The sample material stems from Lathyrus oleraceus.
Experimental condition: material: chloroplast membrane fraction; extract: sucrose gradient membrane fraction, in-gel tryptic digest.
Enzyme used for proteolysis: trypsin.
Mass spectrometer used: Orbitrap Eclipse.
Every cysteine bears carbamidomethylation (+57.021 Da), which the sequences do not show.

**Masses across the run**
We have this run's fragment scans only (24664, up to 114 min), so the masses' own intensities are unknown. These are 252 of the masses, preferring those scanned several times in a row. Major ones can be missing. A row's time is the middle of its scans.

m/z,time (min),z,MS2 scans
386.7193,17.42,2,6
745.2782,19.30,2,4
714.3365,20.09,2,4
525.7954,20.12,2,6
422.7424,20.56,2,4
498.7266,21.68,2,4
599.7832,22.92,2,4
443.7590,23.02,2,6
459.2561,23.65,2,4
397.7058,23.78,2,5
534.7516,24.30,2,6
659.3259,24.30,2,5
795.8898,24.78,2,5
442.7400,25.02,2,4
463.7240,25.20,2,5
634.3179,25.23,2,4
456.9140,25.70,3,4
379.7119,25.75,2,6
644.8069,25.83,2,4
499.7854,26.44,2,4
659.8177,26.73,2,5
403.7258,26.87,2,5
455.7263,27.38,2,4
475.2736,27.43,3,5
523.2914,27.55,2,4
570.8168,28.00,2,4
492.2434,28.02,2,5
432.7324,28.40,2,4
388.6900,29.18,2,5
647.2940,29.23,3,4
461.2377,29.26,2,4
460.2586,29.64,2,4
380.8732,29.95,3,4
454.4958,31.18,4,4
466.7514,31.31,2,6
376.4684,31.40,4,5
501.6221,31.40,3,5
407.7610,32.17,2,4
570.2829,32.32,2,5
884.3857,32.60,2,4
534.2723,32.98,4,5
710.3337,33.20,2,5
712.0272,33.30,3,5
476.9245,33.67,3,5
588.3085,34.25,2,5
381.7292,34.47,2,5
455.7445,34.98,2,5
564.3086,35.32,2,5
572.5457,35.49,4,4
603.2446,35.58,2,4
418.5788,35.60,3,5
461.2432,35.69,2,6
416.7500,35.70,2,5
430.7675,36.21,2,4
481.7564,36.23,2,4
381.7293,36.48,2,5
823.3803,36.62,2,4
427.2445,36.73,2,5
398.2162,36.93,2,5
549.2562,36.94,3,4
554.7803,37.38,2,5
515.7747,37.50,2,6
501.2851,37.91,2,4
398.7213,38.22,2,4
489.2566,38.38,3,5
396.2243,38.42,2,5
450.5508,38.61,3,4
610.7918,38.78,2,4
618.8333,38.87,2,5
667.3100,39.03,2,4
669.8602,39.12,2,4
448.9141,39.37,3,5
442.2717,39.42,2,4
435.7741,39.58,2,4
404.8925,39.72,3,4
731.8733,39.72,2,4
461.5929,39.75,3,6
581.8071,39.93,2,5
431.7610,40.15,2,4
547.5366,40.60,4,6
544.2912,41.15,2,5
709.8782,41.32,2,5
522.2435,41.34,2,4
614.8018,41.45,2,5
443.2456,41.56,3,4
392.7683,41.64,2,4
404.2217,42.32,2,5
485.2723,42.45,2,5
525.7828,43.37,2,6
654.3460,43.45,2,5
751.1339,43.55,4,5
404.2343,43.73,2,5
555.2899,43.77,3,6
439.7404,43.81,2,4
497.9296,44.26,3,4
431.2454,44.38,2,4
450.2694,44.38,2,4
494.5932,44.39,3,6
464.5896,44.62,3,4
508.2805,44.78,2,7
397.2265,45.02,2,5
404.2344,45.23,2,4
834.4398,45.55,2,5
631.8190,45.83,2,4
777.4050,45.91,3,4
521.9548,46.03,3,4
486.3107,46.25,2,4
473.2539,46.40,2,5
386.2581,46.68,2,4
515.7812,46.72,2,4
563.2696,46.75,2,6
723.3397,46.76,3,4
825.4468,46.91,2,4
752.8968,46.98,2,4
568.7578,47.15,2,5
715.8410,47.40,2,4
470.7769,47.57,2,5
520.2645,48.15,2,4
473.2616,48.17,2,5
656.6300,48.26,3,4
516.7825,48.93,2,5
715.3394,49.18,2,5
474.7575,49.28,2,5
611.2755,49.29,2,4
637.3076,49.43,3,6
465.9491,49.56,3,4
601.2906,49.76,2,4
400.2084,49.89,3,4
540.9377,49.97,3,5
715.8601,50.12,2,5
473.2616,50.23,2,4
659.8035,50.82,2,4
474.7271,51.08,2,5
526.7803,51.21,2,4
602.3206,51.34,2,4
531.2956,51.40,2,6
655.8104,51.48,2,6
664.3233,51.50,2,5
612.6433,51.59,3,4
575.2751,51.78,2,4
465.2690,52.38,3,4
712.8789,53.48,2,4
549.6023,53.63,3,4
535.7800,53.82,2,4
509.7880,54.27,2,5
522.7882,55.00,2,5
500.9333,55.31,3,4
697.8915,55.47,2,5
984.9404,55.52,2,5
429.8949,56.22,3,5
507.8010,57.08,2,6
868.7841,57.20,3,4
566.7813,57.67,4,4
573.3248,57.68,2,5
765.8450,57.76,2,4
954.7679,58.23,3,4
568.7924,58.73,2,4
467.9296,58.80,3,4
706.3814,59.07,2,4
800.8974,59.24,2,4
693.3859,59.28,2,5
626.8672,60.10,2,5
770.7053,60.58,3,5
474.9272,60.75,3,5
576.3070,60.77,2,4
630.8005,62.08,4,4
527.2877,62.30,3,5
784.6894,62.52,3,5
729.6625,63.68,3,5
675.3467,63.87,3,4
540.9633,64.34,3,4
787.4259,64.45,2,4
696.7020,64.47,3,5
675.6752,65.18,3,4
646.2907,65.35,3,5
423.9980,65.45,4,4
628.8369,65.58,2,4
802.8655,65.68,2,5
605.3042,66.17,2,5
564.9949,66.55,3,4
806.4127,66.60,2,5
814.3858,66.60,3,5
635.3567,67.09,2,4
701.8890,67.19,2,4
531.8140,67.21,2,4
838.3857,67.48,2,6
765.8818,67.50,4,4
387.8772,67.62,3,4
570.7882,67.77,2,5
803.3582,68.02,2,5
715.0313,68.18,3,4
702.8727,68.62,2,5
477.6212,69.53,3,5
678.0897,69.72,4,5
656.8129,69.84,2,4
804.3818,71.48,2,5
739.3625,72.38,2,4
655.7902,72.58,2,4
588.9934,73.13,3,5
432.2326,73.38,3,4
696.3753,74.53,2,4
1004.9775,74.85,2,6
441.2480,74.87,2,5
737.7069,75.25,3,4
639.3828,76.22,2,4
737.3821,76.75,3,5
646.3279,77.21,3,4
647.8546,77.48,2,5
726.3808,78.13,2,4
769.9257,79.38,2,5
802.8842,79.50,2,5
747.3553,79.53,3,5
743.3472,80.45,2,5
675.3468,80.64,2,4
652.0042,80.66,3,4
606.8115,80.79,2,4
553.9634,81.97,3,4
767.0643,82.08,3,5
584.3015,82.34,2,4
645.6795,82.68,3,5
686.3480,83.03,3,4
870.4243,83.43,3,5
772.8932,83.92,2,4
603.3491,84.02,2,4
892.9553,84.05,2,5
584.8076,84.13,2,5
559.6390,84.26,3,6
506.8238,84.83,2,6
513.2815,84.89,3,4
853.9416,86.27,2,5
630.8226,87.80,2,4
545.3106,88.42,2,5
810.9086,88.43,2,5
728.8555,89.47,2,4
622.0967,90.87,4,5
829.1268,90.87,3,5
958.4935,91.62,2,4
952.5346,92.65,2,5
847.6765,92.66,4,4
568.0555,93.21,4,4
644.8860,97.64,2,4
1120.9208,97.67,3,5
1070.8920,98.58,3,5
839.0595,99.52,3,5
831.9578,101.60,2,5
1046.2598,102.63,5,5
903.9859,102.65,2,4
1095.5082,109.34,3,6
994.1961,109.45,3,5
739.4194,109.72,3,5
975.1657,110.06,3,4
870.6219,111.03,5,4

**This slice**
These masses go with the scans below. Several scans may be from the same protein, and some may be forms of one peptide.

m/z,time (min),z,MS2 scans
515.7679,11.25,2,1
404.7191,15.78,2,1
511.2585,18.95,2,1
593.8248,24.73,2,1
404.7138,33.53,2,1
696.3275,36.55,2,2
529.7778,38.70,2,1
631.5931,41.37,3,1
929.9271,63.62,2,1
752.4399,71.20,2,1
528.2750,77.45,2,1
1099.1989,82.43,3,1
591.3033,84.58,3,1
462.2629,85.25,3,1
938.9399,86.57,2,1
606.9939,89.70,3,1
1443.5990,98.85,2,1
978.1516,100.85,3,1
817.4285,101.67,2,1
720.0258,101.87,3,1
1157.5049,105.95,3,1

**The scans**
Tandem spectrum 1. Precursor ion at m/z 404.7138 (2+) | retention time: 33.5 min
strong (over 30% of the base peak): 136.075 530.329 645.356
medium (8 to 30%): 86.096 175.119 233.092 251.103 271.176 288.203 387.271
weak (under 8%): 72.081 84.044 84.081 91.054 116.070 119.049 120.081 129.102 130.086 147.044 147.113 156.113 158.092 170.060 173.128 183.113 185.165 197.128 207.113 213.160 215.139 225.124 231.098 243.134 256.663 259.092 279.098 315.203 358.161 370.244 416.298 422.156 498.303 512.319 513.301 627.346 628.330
Proposed peptide: no peptide assigned

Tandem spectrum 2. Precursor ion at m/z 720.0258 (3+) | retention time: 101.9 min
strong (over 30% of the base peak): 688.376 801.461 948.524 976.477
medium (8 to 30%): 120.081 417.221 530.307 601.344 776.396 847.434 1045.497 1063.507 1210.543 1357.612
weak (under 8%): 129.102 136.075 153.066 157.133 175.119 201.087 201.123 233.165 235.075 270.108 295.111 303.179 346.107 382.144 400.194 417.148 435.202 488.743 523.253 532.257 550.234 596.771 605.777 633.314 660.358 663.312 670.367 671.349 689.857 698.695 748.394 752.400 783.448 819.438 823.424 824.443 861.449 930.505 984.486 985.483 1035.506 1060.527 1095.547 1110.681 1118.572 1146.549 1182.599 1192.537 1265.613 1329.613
Proposed peptide: DYRDLLAESM[Oxidation]FLSALNQR
Certainty: 0.99
From: Zinc protease PQQL-like (KIW84_070554, A0A9D4VG01)
Peaks accounted for: {"175.119": "y1", "303.179": "y2", "417.221": "y3", "530.307": "y4", "601.344": "y5", "688.376": "y6", "801.461": "y7", "948.524": "y8", "1182.599": "y10", "435.202": "b3", "663.312": "b5", "776.396": "b6", "847.434": "b7", "976.477": "b8", "488.743": "b8++", "1063.507": "b9", "532.257": "b9++", "1210.543": "b10", "605.777": "b10++", "1357.612": "b11", "400.194": "y3-NH3", "670.367": "y6-H2O", "671.349": "y6-NH3", "783.448": "y7-H2O", "1045.497": "b9-H2O", "523.253": "b9-H2O++", "1146.549": "b10-CH4SO", "1192.537": "b10-H2O", "596.771": "b10-H2O++", "819.438": "a7", "1329.613": "a11", "698.695": "precursor-CH4SO+++", "201.087": "internal AE", "201.123": "internal LS", "235.075": "internal SM[Oxidation]", "295.111": "internal M[Oxidation]F", "382.144": "internal SM[Oxidation]F", "120.081": "immonium F", "136.075": "immonium Y"}

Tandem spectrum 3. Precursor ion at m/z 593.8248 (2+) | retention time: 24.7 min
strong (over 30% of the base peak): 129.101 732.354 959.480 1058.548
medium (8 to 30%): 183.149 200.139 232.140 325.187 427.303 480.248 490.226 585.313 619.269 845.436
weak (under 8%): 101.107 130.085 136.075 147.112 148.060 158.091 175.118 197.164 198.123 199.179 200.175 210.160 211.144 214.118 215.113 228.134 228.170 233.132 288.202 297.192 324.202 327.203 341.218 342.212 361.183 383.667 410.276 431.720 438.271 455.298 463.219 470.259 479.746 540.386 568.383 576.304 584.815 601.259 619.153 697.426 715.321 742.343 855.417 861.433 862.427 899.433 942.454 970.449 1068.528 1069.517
Proposed peptide: KVNILEEEGR
Certainty: 0.99
From: Zinc protease PQQL-like (KIW84_070554, A0A9D4VG01)
Peaks accounted for: {"175.118": "y1", "232.140": "y2", "361.183": "y3", "490.226": "y4", "619.269": "y5", "732.354": "y6", "845.436": "y7", "959.480": "y8", "480.248": "y8++", "1058.548": "y9", "228.170": "b2", "342.212": "b3", "455.298": "b4", "568.383": "b5", "697.426": "b6", "158.091": "y1-NH3", "215.113": "y2-NH3", "601.259": "y5-H2O", "715.321": "y6-NH3", "942.454": "y8-NH3", "210.160": "b2-H2O", "211.144": "b2-NH3", "324.202": "b3-H2O", "325.187": "b3-NH3", "438.271": "b4-NH3", "101.107": "a1", "200.175": "a2", "427.303": "a4", "540.386": "a5", "584.815": "precursor-H2O++", "585.313": "precursor-NH3++", "200.139": "internal NI-CO", "214.118": "internal VN", "228.134": "internal NI", "327.203": "internal VNI", "341.218": "internal NIL", "470.259": "internal NILE"}

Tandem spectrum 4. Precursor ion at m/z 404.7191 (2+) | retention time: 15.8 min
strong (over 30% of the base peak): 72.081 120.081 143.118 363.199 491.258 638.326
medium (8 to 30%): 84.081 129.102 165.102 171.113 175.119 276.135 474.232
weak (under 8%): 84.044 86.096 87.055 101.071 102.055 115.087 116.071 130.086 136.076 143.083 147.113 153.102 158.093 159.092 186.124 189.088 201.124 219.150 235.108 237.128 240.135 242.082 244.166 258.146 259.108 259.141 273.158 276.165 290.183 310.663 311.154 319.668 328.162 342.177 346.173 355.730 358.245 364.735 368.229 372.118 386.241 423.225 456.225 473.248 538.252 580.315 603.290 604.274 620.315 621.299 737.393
Proposed peptide: AVFQSTR
Certainty: 0.99
From: Zinc protease PQQL-like (KIW84_070554, A0A9D4VG01)
Peaks accounted for: {"175.119": "y1", "276.165": "y2", "363.199": "y3", "491.258": "y4", "638.326": "y5", "319.668": "y5++", "737.393": "y6", "171.113": "b2", "158.093": "y1-NH3", "259.141": "y2-NH3", "346.173": "y3-NH3", "473.248": "y4-H2O", "474.232": "y4-NH3", "237.128": "y4-H2O++", "620.315": "y5-H2O", "621.299": "y5-NH3", "310.663": "y5-H2O++", "311.154": "y5-NH3++", "153.102": "b2-H2O", "143.118": "a2", "189.088": "internal ST", "276.135": "internal FQ", "72.081": "immonium V", "84.044": "immonium Q-NH3", "101.071": "immonium Q", "120.081": "immonium F"}
Apparently also in the isolation window: KGSISSNDFEK, 3+, precursor 404.54. Ions: y1 147.113, b2 186.124, b3 273.158, b4 386.241, y3 423.225, y4 538.252

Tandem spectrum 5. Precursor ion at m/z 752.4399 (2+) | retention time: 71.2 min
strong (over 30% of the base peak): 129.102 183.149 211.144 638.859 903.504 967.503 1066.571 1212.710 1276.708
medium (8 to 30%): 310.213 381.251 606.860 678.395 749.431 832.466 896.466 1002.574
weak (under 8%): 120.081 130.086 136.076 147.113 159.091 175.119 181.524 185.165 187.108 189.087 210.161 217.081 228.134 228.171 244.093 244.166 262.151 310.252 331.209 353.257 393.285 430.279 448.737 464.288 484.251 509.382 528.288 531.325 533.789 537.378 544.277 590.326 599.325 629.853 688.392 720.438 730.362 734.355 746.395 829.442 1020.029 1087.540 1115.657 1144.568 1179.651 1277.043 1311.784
Proposed peptide: KVPLVAM[Oxidation]AFTVGVR
Certainty: 0.99
From: Retention in endoplasmic reticulum protein 1 (KIW84_057145, A0A9D5ANF8)
Peaks accounted for: {"175.119": "y1", "331.209": "y3", "430.279": "y4", "531.325": "y5", "678.395": "y6", "749.431": "y7", "896.466": "y8", "448.737": "y8++", "967.503": "y9", "484.251": "y9++", "1066.571": "y10", "533.789": "y10++", "1179.651": "y11", "590.326": "y11++", "1276.708": "y12", "638.859": "y12++", "688.392": "y13++", "228.171": "b2", "537.378": "b5", "832.466": "y8-CH4SO", "903.504": "y9-CH4SO", "1002.574": "y10-CH4SO", "1115.657": "y11-CH4SO", "1212.710": "y12-CH4SO", "606.860": "y12-CH4SO++", "629.853": "y12-H2O++", "1311.784": "y13-CH4SO", "210.161": "b2-H2O", "211.144": "b2-NH3", "509.382": "a5", "720.438": "precursor-CH4SO++", "310.213": "internal VPL", "381.251": "internal PLVA", "528.288": "internal PLVAM[Oxidation]", "599.325": "internal PLVAM[Oxidation]A", "120.081": "immonium F"}

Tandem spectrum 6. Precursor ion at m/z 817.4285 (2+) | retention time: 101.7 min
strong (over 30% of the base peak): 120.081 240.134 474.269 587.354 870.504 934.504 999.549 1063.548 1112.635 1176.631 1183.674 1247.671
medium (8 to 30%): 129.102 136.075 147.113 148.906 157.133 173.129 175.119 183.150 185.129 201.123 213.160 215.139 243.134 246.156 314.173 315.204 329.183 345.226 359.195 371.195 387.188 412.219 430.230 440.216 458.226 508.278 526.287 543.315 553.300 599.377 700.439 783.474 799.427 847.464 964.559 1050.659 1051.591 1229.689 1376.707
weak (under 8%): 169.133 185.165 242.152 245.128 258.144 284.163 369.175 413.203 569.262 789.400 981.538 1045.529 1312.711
Proposed peptide: GSLEALESM[Oxidation]LIEVAR
Certainty: 0.99
From: Zinc protease PQQL-like (KIW84_070554, A0A9D4VG01)
Peaks accounted for: {"175.119": "y1", "246.156": "y2", "345.226": "y3", "474.269": "y4", "587.354": "y5", "700.439": "y6", "847.464": "y7", "934.504": "y8", "1063.548": "y9", "1176.631": "y10", "1247.671": "y11", "1376.707": "y12", "258.144": "b3", "387.188": "b4", "458.226": "b5", "783.474": "y7-CH4SO", "870.504": "y8-CH4SO", "999.549": "y9-CH4SO", "1045.529": "y9-H2O", "1112.635": "y10-CH4SO", "1183.674": "y11-CH4SO", "1312.711": "y12-CH4SO", "240.134": "b3-H2O", "369.175": "b4-H2O", "440.216": "b5-H2O", "553.300": "b6-H2O", "359.195": "a4", "430.230": "a5", "157.133": "internal AL-CO", "173.129": "internal SL-CO", "185.129": "internal AL", "201.123": "internal SL", "215.139": "internal LE-CO", "243.134": "internal LE", "314.173": "internal LEA"}

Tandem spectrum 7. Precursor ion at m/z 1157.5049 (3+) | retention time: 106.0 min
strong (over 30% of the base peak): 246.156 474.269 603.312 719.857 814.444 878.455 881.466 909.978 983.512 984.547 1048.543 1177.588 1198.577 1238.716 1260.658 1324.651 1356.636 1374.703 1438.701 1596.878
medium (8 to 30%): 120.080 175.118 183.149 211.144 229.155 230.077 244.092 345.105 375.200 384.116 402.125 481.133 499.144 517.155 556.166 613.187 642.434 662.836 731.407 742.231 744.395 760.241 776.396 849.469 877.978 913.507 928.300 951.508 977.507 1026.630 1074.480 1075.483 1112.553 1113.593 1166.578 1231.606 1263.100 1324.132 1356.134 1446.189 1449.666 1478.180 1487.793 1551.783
Proposed peptide: GGDDGDGGEGEEGDEEFGPLLNFEAVM[Oxidation]KEVEAR
Certainty: 0.99
From: Retention in endoplasmic reticulum protein 1 (KIW84_057145, A0A9D5ANF8)
Peaks accounted for: {"175.118": "y1", "246.156": "y2", "375.200": "y3", "474.269": "y4", "603.312": "y5", "731.407": "y6", "977.507": "y8", "1048.543": "y9", "1177.588": "y10", "1324.651": "y11", "662.836": "y11++", "1438.701": "y12", "719.857": "y12++", "1551.783": "y13", "776.396": "y13++", "881.466": "y15++", "909.978": "y16++", "983.512": "y17++", "1112.553": "y19++", "1198.577": "y21++", "1263.100": "y22++", "1356.134": "y24++", "230.077": "b3", "345.105": "b4", "402.125": "b5", "517.155": "b6", "760.241": "b9", "814.444": "y7-CH4SO", "913.507": "y8-CH4SO", "984.547": "y9-CH4SO", "1113.593": "y10-CH4SO", "1260.658": "y11-CH4SO", "1374.703": "y12-CH4SO", "1487.793": "y13-CH4SO", "744.395": "y13-CH4SO++", "849.469": "y15-CH4SO++", "877.978": "y16-CH4SO++", "951.508": "y17-CH4SO++", "1166.578": "y21-CH4SO++", "1324.132": "y24-CH4SO++", "384.116": "b5-H2O", "499.144": "b6-H2O", "556.166": "b7-H2O", "613.187": "b8-H2O", "742.231": "b9-H2O", "928.300": "b11-H2O", "183.149": "internal PL-CO", "211.144": "internal PL", "244.092": "internal GGE", "120.080": "immonium F", "1356.636": "y24++ isotope"}
Apparently also in the isolation window: YALNEKPFNPDVVADLIQLR, 2+, precursor 1158.13. Ions: y5 642.434, y9 1026.630, y11 1238.716, y14 1596.878

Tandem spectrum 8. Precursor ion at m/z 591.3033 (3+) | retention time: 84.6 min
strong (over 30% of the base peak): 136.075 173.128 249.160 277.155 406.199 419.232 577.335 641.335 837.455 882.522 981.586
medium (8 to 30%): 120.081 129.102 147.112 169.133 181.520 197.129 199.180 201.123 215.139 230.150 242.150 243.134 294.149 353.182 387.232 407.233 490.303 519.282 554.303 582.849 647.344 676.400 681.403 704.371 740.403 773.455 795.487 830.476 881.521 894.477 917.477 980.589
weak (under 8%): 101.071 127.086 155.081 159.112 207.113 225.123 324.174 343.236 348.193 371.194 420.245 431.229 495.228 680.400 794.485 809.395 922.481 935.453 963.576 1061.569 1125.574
Proposed peptide: YLELQGSSGPVSFLM[Oxidation]K
Certainty: 0.99
From: Retention in endoplasmic reticulum protein 1 (KIW84_057145, A0A9D5ANF8)
Peaks accounted for: {"147.112": "y1", "294.149": "y2", "407.233": "y3", "554.303": "y4", "641.335": "y5", "740.403": "y6", "837.455": "y7", "419.232": "y7++", "894.477": "y8", "277.155": "b2", "406.199": "b3", "519.282": "b4", "647.344": "b5", "935.453": "b9", "129.102": "y1-H2O", "230.150": "y2-CH4SO", "343.236": "y3-CH4SO", "490.303": "y4-CH4SO", "577.335": "y5-CH4SO", "676.400": "y6-CH4SO", "773.455": "y7-CH4SO", "387.232": "y7-CH4SO++", "830.476": "y8-CH4SO", "1061.569": "y11-CH4SO", "249.160": "a2", "127.086": "internal GP-CO", "155.081": "internal GP", "169.133": "internal PV-CO", "197.129": "internal PV", "215.139": "internal LE-CO", "225.123": "internal LE-H2O", "242.150": "internal LQ", "243.134": "internal LE", "348.193": "internal SFL", "353.182": "internal ELQ-H2O", "371.194": "internal ELQ", "431.229": "internal PVSF", "495.228": "internal SFLM[Oxidation]", "101.071": "immonium Q", "120.081": "immonium F", "136.075": "immonium Y"}

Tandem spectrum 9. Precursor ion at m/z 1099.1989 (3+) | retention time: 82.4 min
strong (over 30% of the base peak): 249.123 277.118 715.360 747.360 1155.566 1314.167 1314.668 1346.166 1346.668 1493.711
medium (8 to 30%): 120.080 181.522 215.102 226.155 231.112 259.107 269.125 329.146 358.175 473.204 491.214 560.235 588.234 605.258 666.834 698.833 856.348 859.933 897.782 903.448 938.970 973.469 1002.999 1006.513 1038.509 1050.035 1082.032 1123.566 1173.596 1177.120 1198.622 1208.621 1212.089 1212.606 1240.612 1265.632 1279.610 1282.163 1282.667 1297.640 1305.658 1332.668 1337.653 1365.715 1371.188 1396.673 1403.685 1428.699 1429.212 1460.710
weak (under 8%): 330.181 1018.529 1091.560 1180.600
Proposed peptide: EFVDNPNGLFSAQASPKPPPAM[Oxidation]YTIVEGM[Oxidation]R
Certainty: 0.99
From: peptidylprolyl isomerase (KIW84_050279, A0A9D4WL78)
Peaks accounted for: {"698.833": "y12++", "1493.711": "y13", "747.360": "y13++", "859.933": "y15++", "903.448": "y16++", "938.970": "y17++", "1002.999": "y18++", "1038.509": "y19++", "1082.032": "y20++", "1155.566": "y21++", "1240.612": "y23++", "1297.640": "y24++", "1346.166": "y25++", "1460.710": "y27++", "277.118": "b2", "491.214": "b4", "605.258": "b5", "1332.668": "y12-CH4SO", "666.834": "y12-CH4SO++", "715.360": "y13-CH4SO++", "1006.513": "y19-CH4SO++", "1050.035": "y20-CH4SO++", "1123.566": "y21-CH4SO++", "1208.621": "y23-CH4SO++", "1265.632": "y24-CH4SO++", "1314.167": "y25-CH4SO++", "1337.653": "y25-NH3++", "1428.699": "y27-CH4SO++", "259.107": "b2-H2O", "358.175": "b3-H2O", "473.204": "b4-H2O", "588.234": "b5-NH3", "856.348": "b8-NH3", "1279.610": "b24-H2O++", "249.123": "a2", "215.102": "internal VD", "226.155": "internal PK", "269.125": "internal PNG", "329.146": "internal VDN", "120.080": "immonium F", "1314.668": "y25-CH4SO++ isotope", "1346.668": "y25++ isotope", "1429.212": "y27-CH4SO++ isotope"}

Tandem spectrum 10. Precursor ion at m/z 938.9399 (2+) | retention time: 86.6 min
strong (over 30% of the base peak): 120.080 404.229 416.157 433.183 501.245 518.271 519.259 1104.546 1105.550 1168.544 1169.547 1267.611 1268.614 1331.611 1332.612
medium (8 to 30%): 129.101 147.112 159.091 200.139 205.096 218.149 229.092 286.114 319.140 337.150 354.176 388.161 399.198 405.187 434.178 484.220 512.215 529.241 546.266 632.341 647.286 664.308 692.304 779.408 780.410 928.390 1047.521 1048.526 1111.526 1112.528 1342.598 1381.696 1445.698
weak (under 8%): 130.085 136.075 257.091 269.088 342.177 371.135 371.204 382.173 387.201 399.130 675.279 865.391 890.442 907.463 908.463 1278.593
Proposed peptide: FGNNIYGGM[Oxidation]QFIDWAK
Certainty: 0.99
From: Retention in endoplasmic reticulum protein 1 (KIW84_057145, A0A9D5ANF8)
Peaks accounted for: {"147.112": "y1", "218.149": "y2", "404.229": "y3", "519.259": "y4", "632.341": "y5", "779.408": "y6", "907.463": "y7", "1111.526": "y9", "1168.544": "y10", "1331.611": "y11", "865.391": "y15++", "205.096": "b2", "319.140": "b3", "433.183": "b4", "546.266": "b5", "129.101": "y1-H2O", "130.085": "y1-NH3", "200.139": "y2-H2O", "387.201": "y3-NH3", "501.245": "y4-H2O", "890.442": "y7-NH3", "1047.521": "y9-CH4SO", "1104.546": "y10-CH4SO", "1267.611": "y11-CH4SO", "416.157": "b4-NH3", "529.241": "b5-NH3", "692.304": "b6-NH3", "405.187": "a4", "518.271": "a5", "229.092": "internal NN", "286.114": "internal GNN", "342.177": "internal NNI", "399.198": "internal GNNI", "120.080": "immonium F", "136.075": "immonium Y", "159.091": "immonium W", "908.463": "y7 isotope", "1048.526": "y9-CH4SO isotope"}

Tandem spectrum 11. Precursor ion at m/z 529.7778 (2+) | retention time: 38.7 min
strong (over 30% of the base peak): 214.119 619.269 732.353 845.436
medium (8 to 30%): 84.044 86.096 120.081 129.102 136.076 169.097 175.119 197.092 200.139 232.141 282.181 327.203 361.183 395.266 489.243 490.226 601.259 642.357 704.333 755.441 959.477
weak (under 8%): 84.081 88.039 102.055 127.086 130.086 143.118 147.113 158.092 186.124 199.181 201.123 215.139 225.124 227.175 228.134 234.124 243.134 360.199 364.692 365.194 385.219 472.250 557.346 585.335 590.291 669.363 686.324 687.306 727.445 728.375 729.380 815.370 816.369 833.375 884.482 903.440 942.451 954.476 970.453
Against scan 3, the neutral mass is about 128.09 Da lighter. Recurring here: that scan's y1, y2, y3, y4, y5, y6, y7 and y8. Moved by the same mass: that scan's b3 to 214.119 (b2 here), b4 to 327.203 (b3 here).
Proposed peptide: VNILEEEGR
Certainty: 0.99
From: Zinc protease PQQL-like (KIW84_070554, A0A9D4VG01)
Peaks accounted for: {"175.119": "y1", "232.141": "y2", "361.183": "y3", "490.226": "y4", "619.269": "y5", "732.353": "y6", "845.436": "y7", "959.477": "y8", "214.119": "b2", "327.203": "b3", "158.092": "y1-NH3", "601.259": "y5-H2O", "942.451": "y8-NH3", "197.092": "b2-NH3", "186.124": "a2", "199.181": "internal IL-CO", "200.139": "internal NI-CO", "215.139": "internal LE-CO", "225.124": "internal LE-H2O", "227.175": "internal IL", "228.134": "internal NI", "243.134": "internal LE", "84.044": "immonium E-H2O", "86.096": "immonium L/I", "102.055": "immonium E"}
Apparently also in the isolation window: RLDSIGLENTEANR, 3+, precursor 529.94. Ions: y3 360.199, b3 385.219, b4 472.250, y4 489.243, b5 585.335, y5 590.291, b6 642.357, y6 704.333, b7 755.441, y7 833.375, b8 884.482

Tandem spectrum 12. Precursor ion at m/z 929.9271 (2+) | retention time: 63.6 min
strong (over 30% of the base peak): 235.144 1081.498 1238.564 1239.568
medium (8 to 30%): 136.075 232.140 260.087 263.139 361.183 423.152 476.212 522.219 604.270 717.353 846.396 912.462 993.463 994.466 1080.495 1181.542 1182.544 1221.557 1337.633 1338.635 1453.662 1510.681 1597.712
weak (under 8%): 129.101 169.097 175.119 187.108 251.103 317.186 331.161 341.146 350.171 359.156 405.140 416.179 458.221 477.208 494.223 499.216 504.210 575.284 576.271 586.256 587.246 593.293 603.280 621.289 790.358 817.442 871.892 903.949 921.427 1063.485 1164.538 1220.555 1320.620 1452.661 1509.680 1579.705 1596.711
Proposed peptide: VYSGDVGTSFELQDEGR
Certainty: 0.99
From: Zinc protease PQQL-like (KIW84_070554, A0A9D4VG01)
Peaks accounted for: {"175.119": "y1", "232.140": "y2", "361.183": "y3", "476.212": "y4", "604.270": "y5", "717.353": "y6", "846.396": "y7", "993.463": "y8", "1080.495": "y9", "1181.542": "y10", "1238.564": "y11", "1337.633": "y12", "1452.661": "y13", "1509.680": "y14", "1596.711": "y15", "263.139": "b2", "350.171": "b3", "522.219": "b5", "621.289": "b6", "586.256": "y5-H2O", "587.246": "y5-NH3", "1220.555": "y11-H2O", "504.210": "b5-H2O", "603.280": "b6-H2O", "235.144": "a2", "494.223": "a5", "593.293": "a6", "251.103": "internal YS", "260.087": "internal SGD", "359.156": "internal SGDV", "423.152": "internal YSGD", "136.075": "immonium Y", "994.466": "y8 isotope", "1081.498": "y9 isotope"}

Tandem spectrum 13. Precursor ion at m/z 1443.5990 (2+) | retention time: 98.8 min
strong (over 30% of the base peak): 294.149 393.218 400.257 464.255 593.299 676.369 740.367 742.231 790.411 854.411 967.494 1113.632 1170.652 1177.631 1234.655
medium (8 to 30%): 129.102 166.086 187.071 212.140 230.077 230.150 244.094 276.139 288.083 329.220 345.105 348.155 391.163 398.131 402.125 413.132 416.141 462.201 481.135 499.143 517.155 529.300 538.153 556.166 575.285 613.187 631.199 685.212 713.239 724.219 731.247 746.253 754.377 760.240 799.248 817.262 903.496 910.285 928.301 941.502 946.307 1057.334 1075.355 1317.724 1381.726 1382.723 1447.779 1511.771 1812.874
Compared with scan 7, the neutral mass is about 584.31 Da lighter. Recurring here: that scan's b3, b4, b5, b6 and b9. Shifted by that mass: that scan's y12 to 854.411 (y7 here), y13 to 967.494 (y8 here).
Proposed peptide: GGDDGDGGEGEEGDEEFGPLLNFEAVM[Oxidation]K
Certainty: 0.99
From: Retention in endoplasmic reticulum protein 1 (KIW84_057145, A0A9D5ANF8)
Peaks accounted for: {"294.149": "y2", "393.218": "y3", "464.255": "y4", "593.299": "y5", "740.367": "y6", "854.411": "y7", "967.494": "y8", "1177.631": "y10", "1234.655": "y11", "1381.726": "y12", "230.077": "b3", "345.105": "b4", "402.125": "b5", "517.155": "b6", "631.199": "b8", "760.240": "b9", "817.262": "b10", "946.307": "b11", "1075.355": "b12", "129.102": "y1-H2O", "230.150": "y2-CH4SO", "276.139": "y2-H2O", "329.220": "y3-CH4SO", "400.257": "y4-CH4SO", "529.300": "y5-CH4SO", "575.285": "y5-H2O", "676.369": "y6-CH4SO", "790.411": "y7-CH4SO", "903.496": "y8-CH4SO", "1113.632": "y10-CH4SO", "1170.652": "y11-CH4SO", "1317.724": "y12-CH4SO", "499.143": "b6-H2O", "556.166": "b7-H2O", "613.187": "b8-H2O", "742.231": "b9-H2O", "799.248": "b10-H2O", "928.301": "b11-H2O", "1057.334": "b12-H2O", "187.071": "internal GE", "244.094": "internal GGE", "288.083": "internal GDD", "348.155": "internal FEA", "391.163": "internal NFE", "462.201": "internal NFEA", "1382.723": "y12 isotope"}

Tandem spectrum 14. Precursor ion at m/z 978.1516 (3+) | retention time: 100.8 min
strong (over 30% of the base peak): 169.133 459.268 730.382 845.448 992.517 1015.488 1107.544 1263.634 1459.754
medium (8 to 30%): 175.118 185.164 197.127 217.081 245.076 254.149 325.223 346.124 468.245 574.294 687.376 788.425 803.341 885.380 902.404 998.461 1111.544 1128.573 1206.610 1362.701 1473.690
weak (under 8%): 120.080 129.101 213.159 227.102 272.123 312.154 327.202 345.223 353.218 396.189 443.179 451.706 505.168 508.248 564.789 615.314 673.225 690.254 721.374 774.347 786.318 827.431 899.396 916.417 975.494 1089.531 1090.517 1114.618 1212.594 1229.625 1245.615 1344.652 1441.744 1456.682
Proposed peptide: LVNADM[Oxidation]NQLLTDEPVGVDFGTLDNGLR
Certainty: 0.99
From: Zinc protease PQQL-like (KIW84_070554, A0A9D4VG01)
Peaks accounted for: {"175.118": "y1", "345.223": "y3", "459.268": "y4", "574.294": "y5", "687.376": "y6", "788.425": "y7", "845.448": "y8", "992.517": "y9", "1107.544": "y10", "1206.610": "y11", "1263.634": "y12", "1362.701": "y13", "1459.754": "y14", "730.382": "y14++", "213.159": "b2", "327.202": "b3", "774.347": "b7", "902.404": "b8", "1015.488": "b9", "1128.573": "b10", "1229.625": "b11", "1344.652": "b12", "1473.690": "b13", "827.431": "y8-H2O", "975.494": "y9-NH3", "1089.531": "y10-H2O", "1090.517": "y10-NH3", "1245.615": "y12-H2O", "1441.744": "y14-H2O", "721.374": "y14-H2O++", "885.380": "b8-NH3", "998.461": "b9-NH3", "1111.544": "b10-NH3", "1212.594": "b11-NH3", "185.164": "a2", "169.133": "internal PV-CO", "197.127": "internal PV", "217.081": "internal TD", "227.102": "internal EP", "245.076": "internal DE", "254.149": "internal PVG", "272.123": "internal GVD", "346.124": "internal TDE", "353.218": "internal PVGV", "443.179": "internal TDEP", "468.245": "internal PVGVD", "505.168": "internal DM[Oxidation]NQ", "615.314": "internal PVGVDF", "120.080": "immonium F"}

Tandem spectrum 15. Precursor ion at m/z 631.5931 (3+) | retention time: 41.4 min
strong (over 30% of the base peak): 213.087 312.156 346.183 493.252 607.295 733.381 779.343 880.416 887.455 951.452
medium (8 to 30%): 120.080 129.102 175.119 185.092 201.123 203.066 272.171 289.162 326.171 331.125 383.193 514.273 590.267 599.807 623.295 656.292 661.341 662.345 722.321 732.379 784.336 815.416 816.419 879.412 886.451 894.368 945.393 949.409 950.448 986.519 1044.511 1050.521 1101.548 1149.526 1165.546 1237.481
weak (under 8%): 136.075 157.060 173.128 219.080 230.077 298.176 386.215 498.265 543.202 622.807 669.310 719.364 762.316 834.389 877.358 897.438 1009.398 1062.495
Proposed peptide: SDQPDIGGGGDDGDNFGGGR
Certainty: 0.99
From: Retention in endoplasmic reticulum protein 1 (KIW84_057145, A0A9D5ANF8)
Peaks accounted for: {"175.119": "y1", "289.162": "y3", "346.183": "y4", "493.252": "y5", "607.295": "y6", "722.321": "y7", "779.343": "y8", "894.368": "y9", "1009.398": "y10", "1237.481": "y14", "203.066": "b2", "331.125": "b3", "543.202": "b5", "656.292": "b6", "590.267": "y6-NH3", "762.316": "y8-NH3", "230.077": "internal GGD", "326.171": "internal PDI", "383.193": "internal PDIG", "120.080": "immonium F"}

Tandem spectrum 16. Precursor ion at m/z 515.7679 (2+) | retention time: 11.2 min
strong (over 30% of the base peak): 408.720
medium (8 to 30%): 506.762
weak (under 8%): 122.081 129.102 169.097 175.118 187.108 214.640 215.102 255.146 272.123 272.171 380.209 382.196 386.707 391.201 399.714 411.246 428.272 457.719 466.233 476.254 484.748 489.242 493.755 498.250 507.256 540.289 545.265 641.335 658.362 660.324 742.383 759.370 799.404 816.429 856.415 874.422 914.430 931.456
Proposed peptide: VDGTTERPR
Certainty: 0.99
From: Large ribosomal subunit protein uL18c (KIW84_010377, A0A9D5BBD9)
Peaks accounted for: {"175.118": "y1", "272.171": "y2", "428.272": "y3", "658.362": "y5", "380.209": "y6++", "816.429": "y7", "408.720": "y7++", "931.456": "y8", "466.233": "y8++", "215.102": "b2", "272.123": "b3", "759.370": "b7", "856.415": "b8", "255.146": "y2-NH3", "411.246": "y3-NH3", "540.289": "y4-NH3", "641.335": "y5-NH3", "742.383": "y6-NH3", "799.404": "y7-NH3", "399.714": "y7-H2O++", "914.430": "y8-NH3", "457.719": "y8-NH3++", "187.108": "a2", "506.762": "precursor-H2O++", "507.256": "precursor-NH3++"}

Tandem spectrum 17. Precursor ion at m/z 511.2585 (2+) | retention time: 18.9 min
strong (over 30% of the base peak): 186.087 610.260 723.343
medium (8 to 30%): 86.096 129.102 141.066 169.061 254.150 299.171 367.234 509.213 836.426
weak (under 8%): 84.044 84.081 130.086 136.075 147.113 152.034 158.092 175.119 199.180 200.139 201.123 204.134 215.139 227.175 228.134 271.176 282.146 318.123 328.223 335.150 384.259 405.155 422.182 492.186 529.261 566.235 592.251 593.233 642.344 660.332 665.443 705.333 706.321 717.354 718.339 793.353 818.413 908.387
Proposed peptide: ANIITSSCR
Certainty: 0.99
From: Zinc protease PQQL-like (KIW84_070554, A0A9D4VG01)
Peaks accounted for: {"175.119": "y1", "335.150": "y2", "422.182": "y3", "509.213": "y4", "610.260": "y5", "723.343": "y6", "836.426": "y7", "186.087": "b2", "299.171": "b3", "318.123": "y2-NH3", "405.155": "y3-NH3", "492.186": "y4-NH3", "592.251": "y5-H2O", "593.233": "y5-NH3", "705.333": "y6-H2O", "706.321": "y6-NH3", "818.413": "y7-H2O", "169.061": "b2-NH3", "282.146": "b3-NH3", "158.092": "a2", "271.176": "a3", "199.180": "internal II-CO", "200.139": "internal NI-CO", "215.139": "internal IT", "227.175": "internal II", "228.134": "internal NI", "328.223": "internal IIT", "86.096": "immonium L/I"}

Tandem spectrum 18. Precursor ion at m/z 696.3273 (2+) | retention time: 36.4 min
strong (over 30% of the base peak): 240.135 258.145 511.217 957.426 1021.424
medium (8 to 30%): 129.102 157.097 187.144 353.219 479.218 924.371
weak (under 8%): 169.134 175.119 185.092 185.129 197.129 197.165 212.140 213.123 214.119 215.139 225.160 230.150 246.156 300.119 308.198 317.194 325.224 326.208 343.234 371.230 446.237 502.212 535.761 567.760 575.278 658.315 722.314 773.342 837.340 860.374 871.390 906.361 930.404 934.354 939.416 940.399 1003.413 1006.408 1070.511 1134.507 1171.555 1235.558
Proposed peptide: GVTLPSDM[Oxidation]EEAAR
Certainty: 0.99
From: Retention in endoplasmic reticulum protein 1 (KIW84_057145, A0A9D5ANF8)
Peaks accounted for: {"175.119": "y1", "246.156": "y2", "317.194": "y3", "446.237": "y4", "575.278": "y5", "722.314": "y6", "837.340": "y7", "924.371": "y8", "1021.424": "y9", "511.217": "y9++", "1134.507": "y10", "567.760": "y10++", "1235.558": "y11", "157.097": "b2", "258.145": "b3", "371.230": "b4", "658.315": "y6-CH4SO", "773.342": "y7-CH4SO", "860.374": "y8-CH4SO", "906.361": "y8-H2O", "957.426": "y9-CH4SO", "1003.413": "y9-H2O", "479.218": "y9-CH4SO++", "502.212": "y9-H2O++", "1070.511": "y10-CH4SO", "535.761": "y10-CH4SO++", "1171.555": "y11-CH4SO", "240.135": "b3-H2O", "353.219": "b4-H2O", "129.102": "a2", "230.150": "a3", "343.234": "a4", "185.092": "internal PS", "187.144": "internal TL-CO", "197.129": "internal TL-H2O", "215.139": "internal TL", "300.119": "internal PSD"}

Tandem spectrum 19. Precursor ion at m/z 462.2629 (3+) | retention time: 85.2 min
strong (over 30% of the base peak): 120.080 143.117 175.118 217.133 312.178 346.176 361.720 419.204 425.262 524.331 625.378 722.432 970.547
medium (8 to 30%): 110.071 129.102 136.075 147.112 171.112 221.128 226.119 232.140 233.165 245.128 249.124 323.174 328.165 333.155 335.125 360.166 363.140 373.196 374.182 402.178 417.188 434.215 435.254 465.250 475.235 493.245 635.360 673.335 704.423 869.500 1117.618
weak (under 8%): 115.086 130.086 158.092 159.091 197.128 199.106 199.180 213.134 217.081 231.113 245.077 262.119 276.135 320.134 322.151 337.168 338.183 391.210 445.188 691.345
Proposed peptide: GLPFTFPTVIHR
Certainty: 0.99
From: Zinc protease PQQL-like (KIW84_070554, A0A9D4VG01)
Peaks accounted for: {"175.118": "y1", "312.178": "y2", "425.262": "y3", "213.134": "y3++", "524.331": "y4", "625.378": "y5", "722.432": "y6", "361.720": "y6++", "869.500": "y7", "435.254": "y7++", "970.547": "y8", "1117.618": "y9", "171.112": "b2", "158.092": "y1-NH3", "704.423": "y6-H2O", "143.117": "a2", "199.106": "internal PT", "217.133": "internal PF-CO", "221.128": "internal FT-CO", "231.113": "internal FT-H2O", "245.128": "internal PF", "249.124": "internal FT", "328.165": "internal PFT-H2O", "346.176": "internal PFT", "493.245": "internal PFTF", "691.345": "internal PFTFPT", "110.071": "immonium H", "120.080": "immonium F"}

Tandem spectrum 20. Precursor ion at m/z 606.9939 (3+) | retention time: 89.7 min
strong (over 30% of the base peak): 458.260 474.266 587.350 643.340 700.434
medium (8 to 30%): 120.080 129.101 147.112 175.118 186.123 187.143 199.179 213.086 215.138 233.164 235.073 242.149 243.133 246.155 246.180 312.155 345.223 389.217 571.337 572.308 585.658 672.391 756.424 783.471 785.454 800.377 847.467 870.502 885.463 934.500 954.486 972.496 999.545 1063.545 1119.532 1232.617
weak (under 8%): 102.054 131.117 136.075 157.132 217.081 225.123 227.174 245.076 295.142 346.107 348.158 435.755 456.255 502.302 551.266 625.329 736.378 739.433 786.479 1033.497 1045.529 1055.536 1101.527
Against scan 6, the neutral mass is about 185.12 Da heavier. Shared peaks include that scan's y2, y3, y4, y5, y6, y7, y8 and y9. Moved by the same mass: that scan's b4 to 572.308 (b6 here), b5 to 643.340 (b7 here).
Proposed peptide: GKGSLEALESM[Oxidation]LIEVAR
Certainty: 0.99
From: Zinc protease PQQL-like (KIW84_070554, A0A9D4VG01)
Peaks accounted for: {"175.118": "y1", "246.155": "y2", "345.223": "y3", "474.266": "y4", "587.350": "y5", "700.434": "y6", "847.467": "y7", "934.500": "y8", "1063.545": "y9", "186.123": "b2", "572.308": "b6", "643.340": "b7", "756.424": "b8", "885.463": "b9", "972.496": "b10", "1119.532": "b11", "1232.617": "b12", "456.255": "y4-H2O", "783.471": "y7-CH4SO", "870.502": "y8-CH4SO", "999.545": "y9-CH4SO", "1045.529": "y9-H2O", "625.329": "b7-H2O", "954.486": "b10-H2O", "1055.536": "b11-CH4SO", "1101.527": "b11-H2O", "551.266": "b11-H2O++", "585.658": "precursor-CH4SO+++", "199.179": "internal LI-CO", "215.138": "internal LE-CO", "217.081": "internal ES", "225.123": "internal LE-H2O", "227.174": "internal LI", "235.073": "internal SM[Oxidation]", "243.133": "internal LE", "348.158": "internal SM[Oxidation]L", "102.054": "immonium E"}

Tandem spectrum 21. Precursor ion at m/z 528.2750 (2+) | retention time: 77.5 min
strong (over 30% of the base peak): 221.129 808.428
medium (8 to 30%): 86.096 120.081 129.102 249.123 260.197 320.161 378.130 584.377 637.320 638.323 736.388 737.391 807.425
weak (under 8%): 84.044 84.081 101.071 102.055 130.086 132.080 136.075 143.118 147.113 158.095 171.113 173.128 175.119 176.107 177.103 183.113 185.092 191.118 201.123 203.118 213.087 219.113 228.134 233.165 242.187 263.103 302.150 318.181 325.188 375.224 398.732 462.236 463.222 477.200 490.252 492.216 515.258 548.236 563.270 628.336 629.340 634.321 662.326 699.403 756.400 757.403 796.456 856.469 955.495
Proposed peptide: TFAVFDDLK
Certainty: 0.99
From: Zinc protease PQQL-like (KIW84_070554, A0A9D4VG01)
Peaks accounted for: {"147.113": "y1", "260.197": "y2", "375.224": "y3", "490.252": "y4", "637.320": "y5", "736.388": "y6", "807.425": "y7", "249.123": "b2", "320.161": "b3", "129.102": "y1-H2O", "130.086": "y1-NH3", "242.187": "y2-H2O", "302.150": "b3-H2O", "221.129": "a2", "143.118": "internal AV-CO", "171.113": "internal AV", "191.118": "internal FA-CO", "219.113": "internal FA", "263.103": "internal FD", "318.181": "internal FAV", "378.130": "internal FDD", "477.200": "internal VFDD", "84.081": "immonium K-NH3", "86.096": "immonium L/I", "120.081": "immonium F"}

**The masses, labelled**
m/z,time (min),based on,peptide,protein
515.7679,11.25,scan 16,VDGTTERPR,Large ribosomal subunit protein uL18c (A0A9D5BBD9)
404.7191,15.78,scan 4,AVFQSTR,Zinc protease PQQL-like (A0A9D4VG01)
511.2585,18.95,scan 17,ANIITSSCR,Zinc protease PQQL-like (A0A9D4VG01)
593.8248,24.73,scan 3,KVNILEEEGR,Zinc protease PQQL-like (A0A9D4VG01)
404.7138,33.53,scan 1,unknown,-
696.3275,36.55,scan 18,GVTLPSDM[Oxidation]EEAAR,Retention in endoplasmic reticulum protein 1 (A0A9D5ANF8)
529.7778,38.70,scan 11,VNILEEEGR,Zinc protease PQQL-like (A0A9D4VG01)
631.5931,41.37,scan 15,SDQPDIGGGGDDGDNFGGGR,Retention in endoplasmic reticulum protein 1 (A0A9D5ANF8)
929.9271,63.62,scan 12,VYSGDVGTSFELQDEGR,Zinc protease PQQL-like (A0A9D4VG01)
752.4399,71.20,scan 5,KVPLVAM[Oxidation]AFTVGVR,Retention in endoplasmic reticulum protein 1 (A0A9D5ANF8)
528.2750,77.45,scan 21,TFAVFDDLK,Zinc protease PQQL-like (A0A9D4VG01)
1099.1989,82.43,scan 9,EFVDNPNGLFSAQASPKPPPAM[Oxidation]YTIVEGM[Oxidation]R,peptidylprolyl isomerase (A0A9D4WL78)
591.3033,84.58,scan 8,YLELQGSSGPVSFLM[Oxidation]K,Retention in endoplasmic reticulum protein 1 (A0A9D5ANF8)
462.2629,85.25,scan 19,GLPFTFPTVIHR,Zinc protease PQQL-like (A0A9D4VG01)
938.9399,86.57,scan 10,FGNNIYGGM[Oxidation]QFIDWAK,Retention in endoplasmic reticulum protein 1 (A0A9D5ANF8)
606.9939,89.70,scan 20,GKGSLEALESM[Oxidation]LIEVAR,Zinc protease PQQL-like (A0A9D4VG01)
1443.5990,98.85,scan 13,GGDDGDGGEGEEGDEEFGPLLNFEAVM[Oxidation]K,Retention in endoplasmic reticulum protein 1 (A0A9D5ANF8)
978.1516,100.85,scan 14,LVNADM[Oxidation]NQLLTDEPVGVDFGTLDNGLR,Zinc protease PQQL-like (A0A9D4VG01)
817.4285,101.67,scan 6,GSLEALESM[Oxidation]LIEVAR,Zinc protease PQQL-like (A0A9D4VG01)
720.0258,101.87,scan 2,DYRDLLAESM[Oxidation]FLSALNQR,Zinc protease PQQL-like (A0A9D4VG01)
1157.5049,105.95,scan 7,GGDDGDGGEGEEGDEEFGPLLNFEAVM[Oxidation]KEVEAR,Retention in endoplasmic reticulum protein 1 (A0A9D5ANF8)

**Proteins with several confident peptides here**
- Scans 2, 3, 4, 6, 11, 12, 14, 17, 19, 20 and 21: 11 peptides of Zinc protease PQQL-like (KIW84_070554, A0A9D4VG01). These scans cover residues 22-48, 304-321, 349-374, 469-477, 482-491, 750-761, 909-925 and 970-976 of its 1019 residues.
- Scans 5, 7, 8, 10, 13, 15 and 18: 7 peptides of Retention in endoplasmic reticulum protein 1 (KIW84_057145, A0A9D5ANF8). These scans cover residues 70-135, 147-162 and 359-388 of its 393 residues.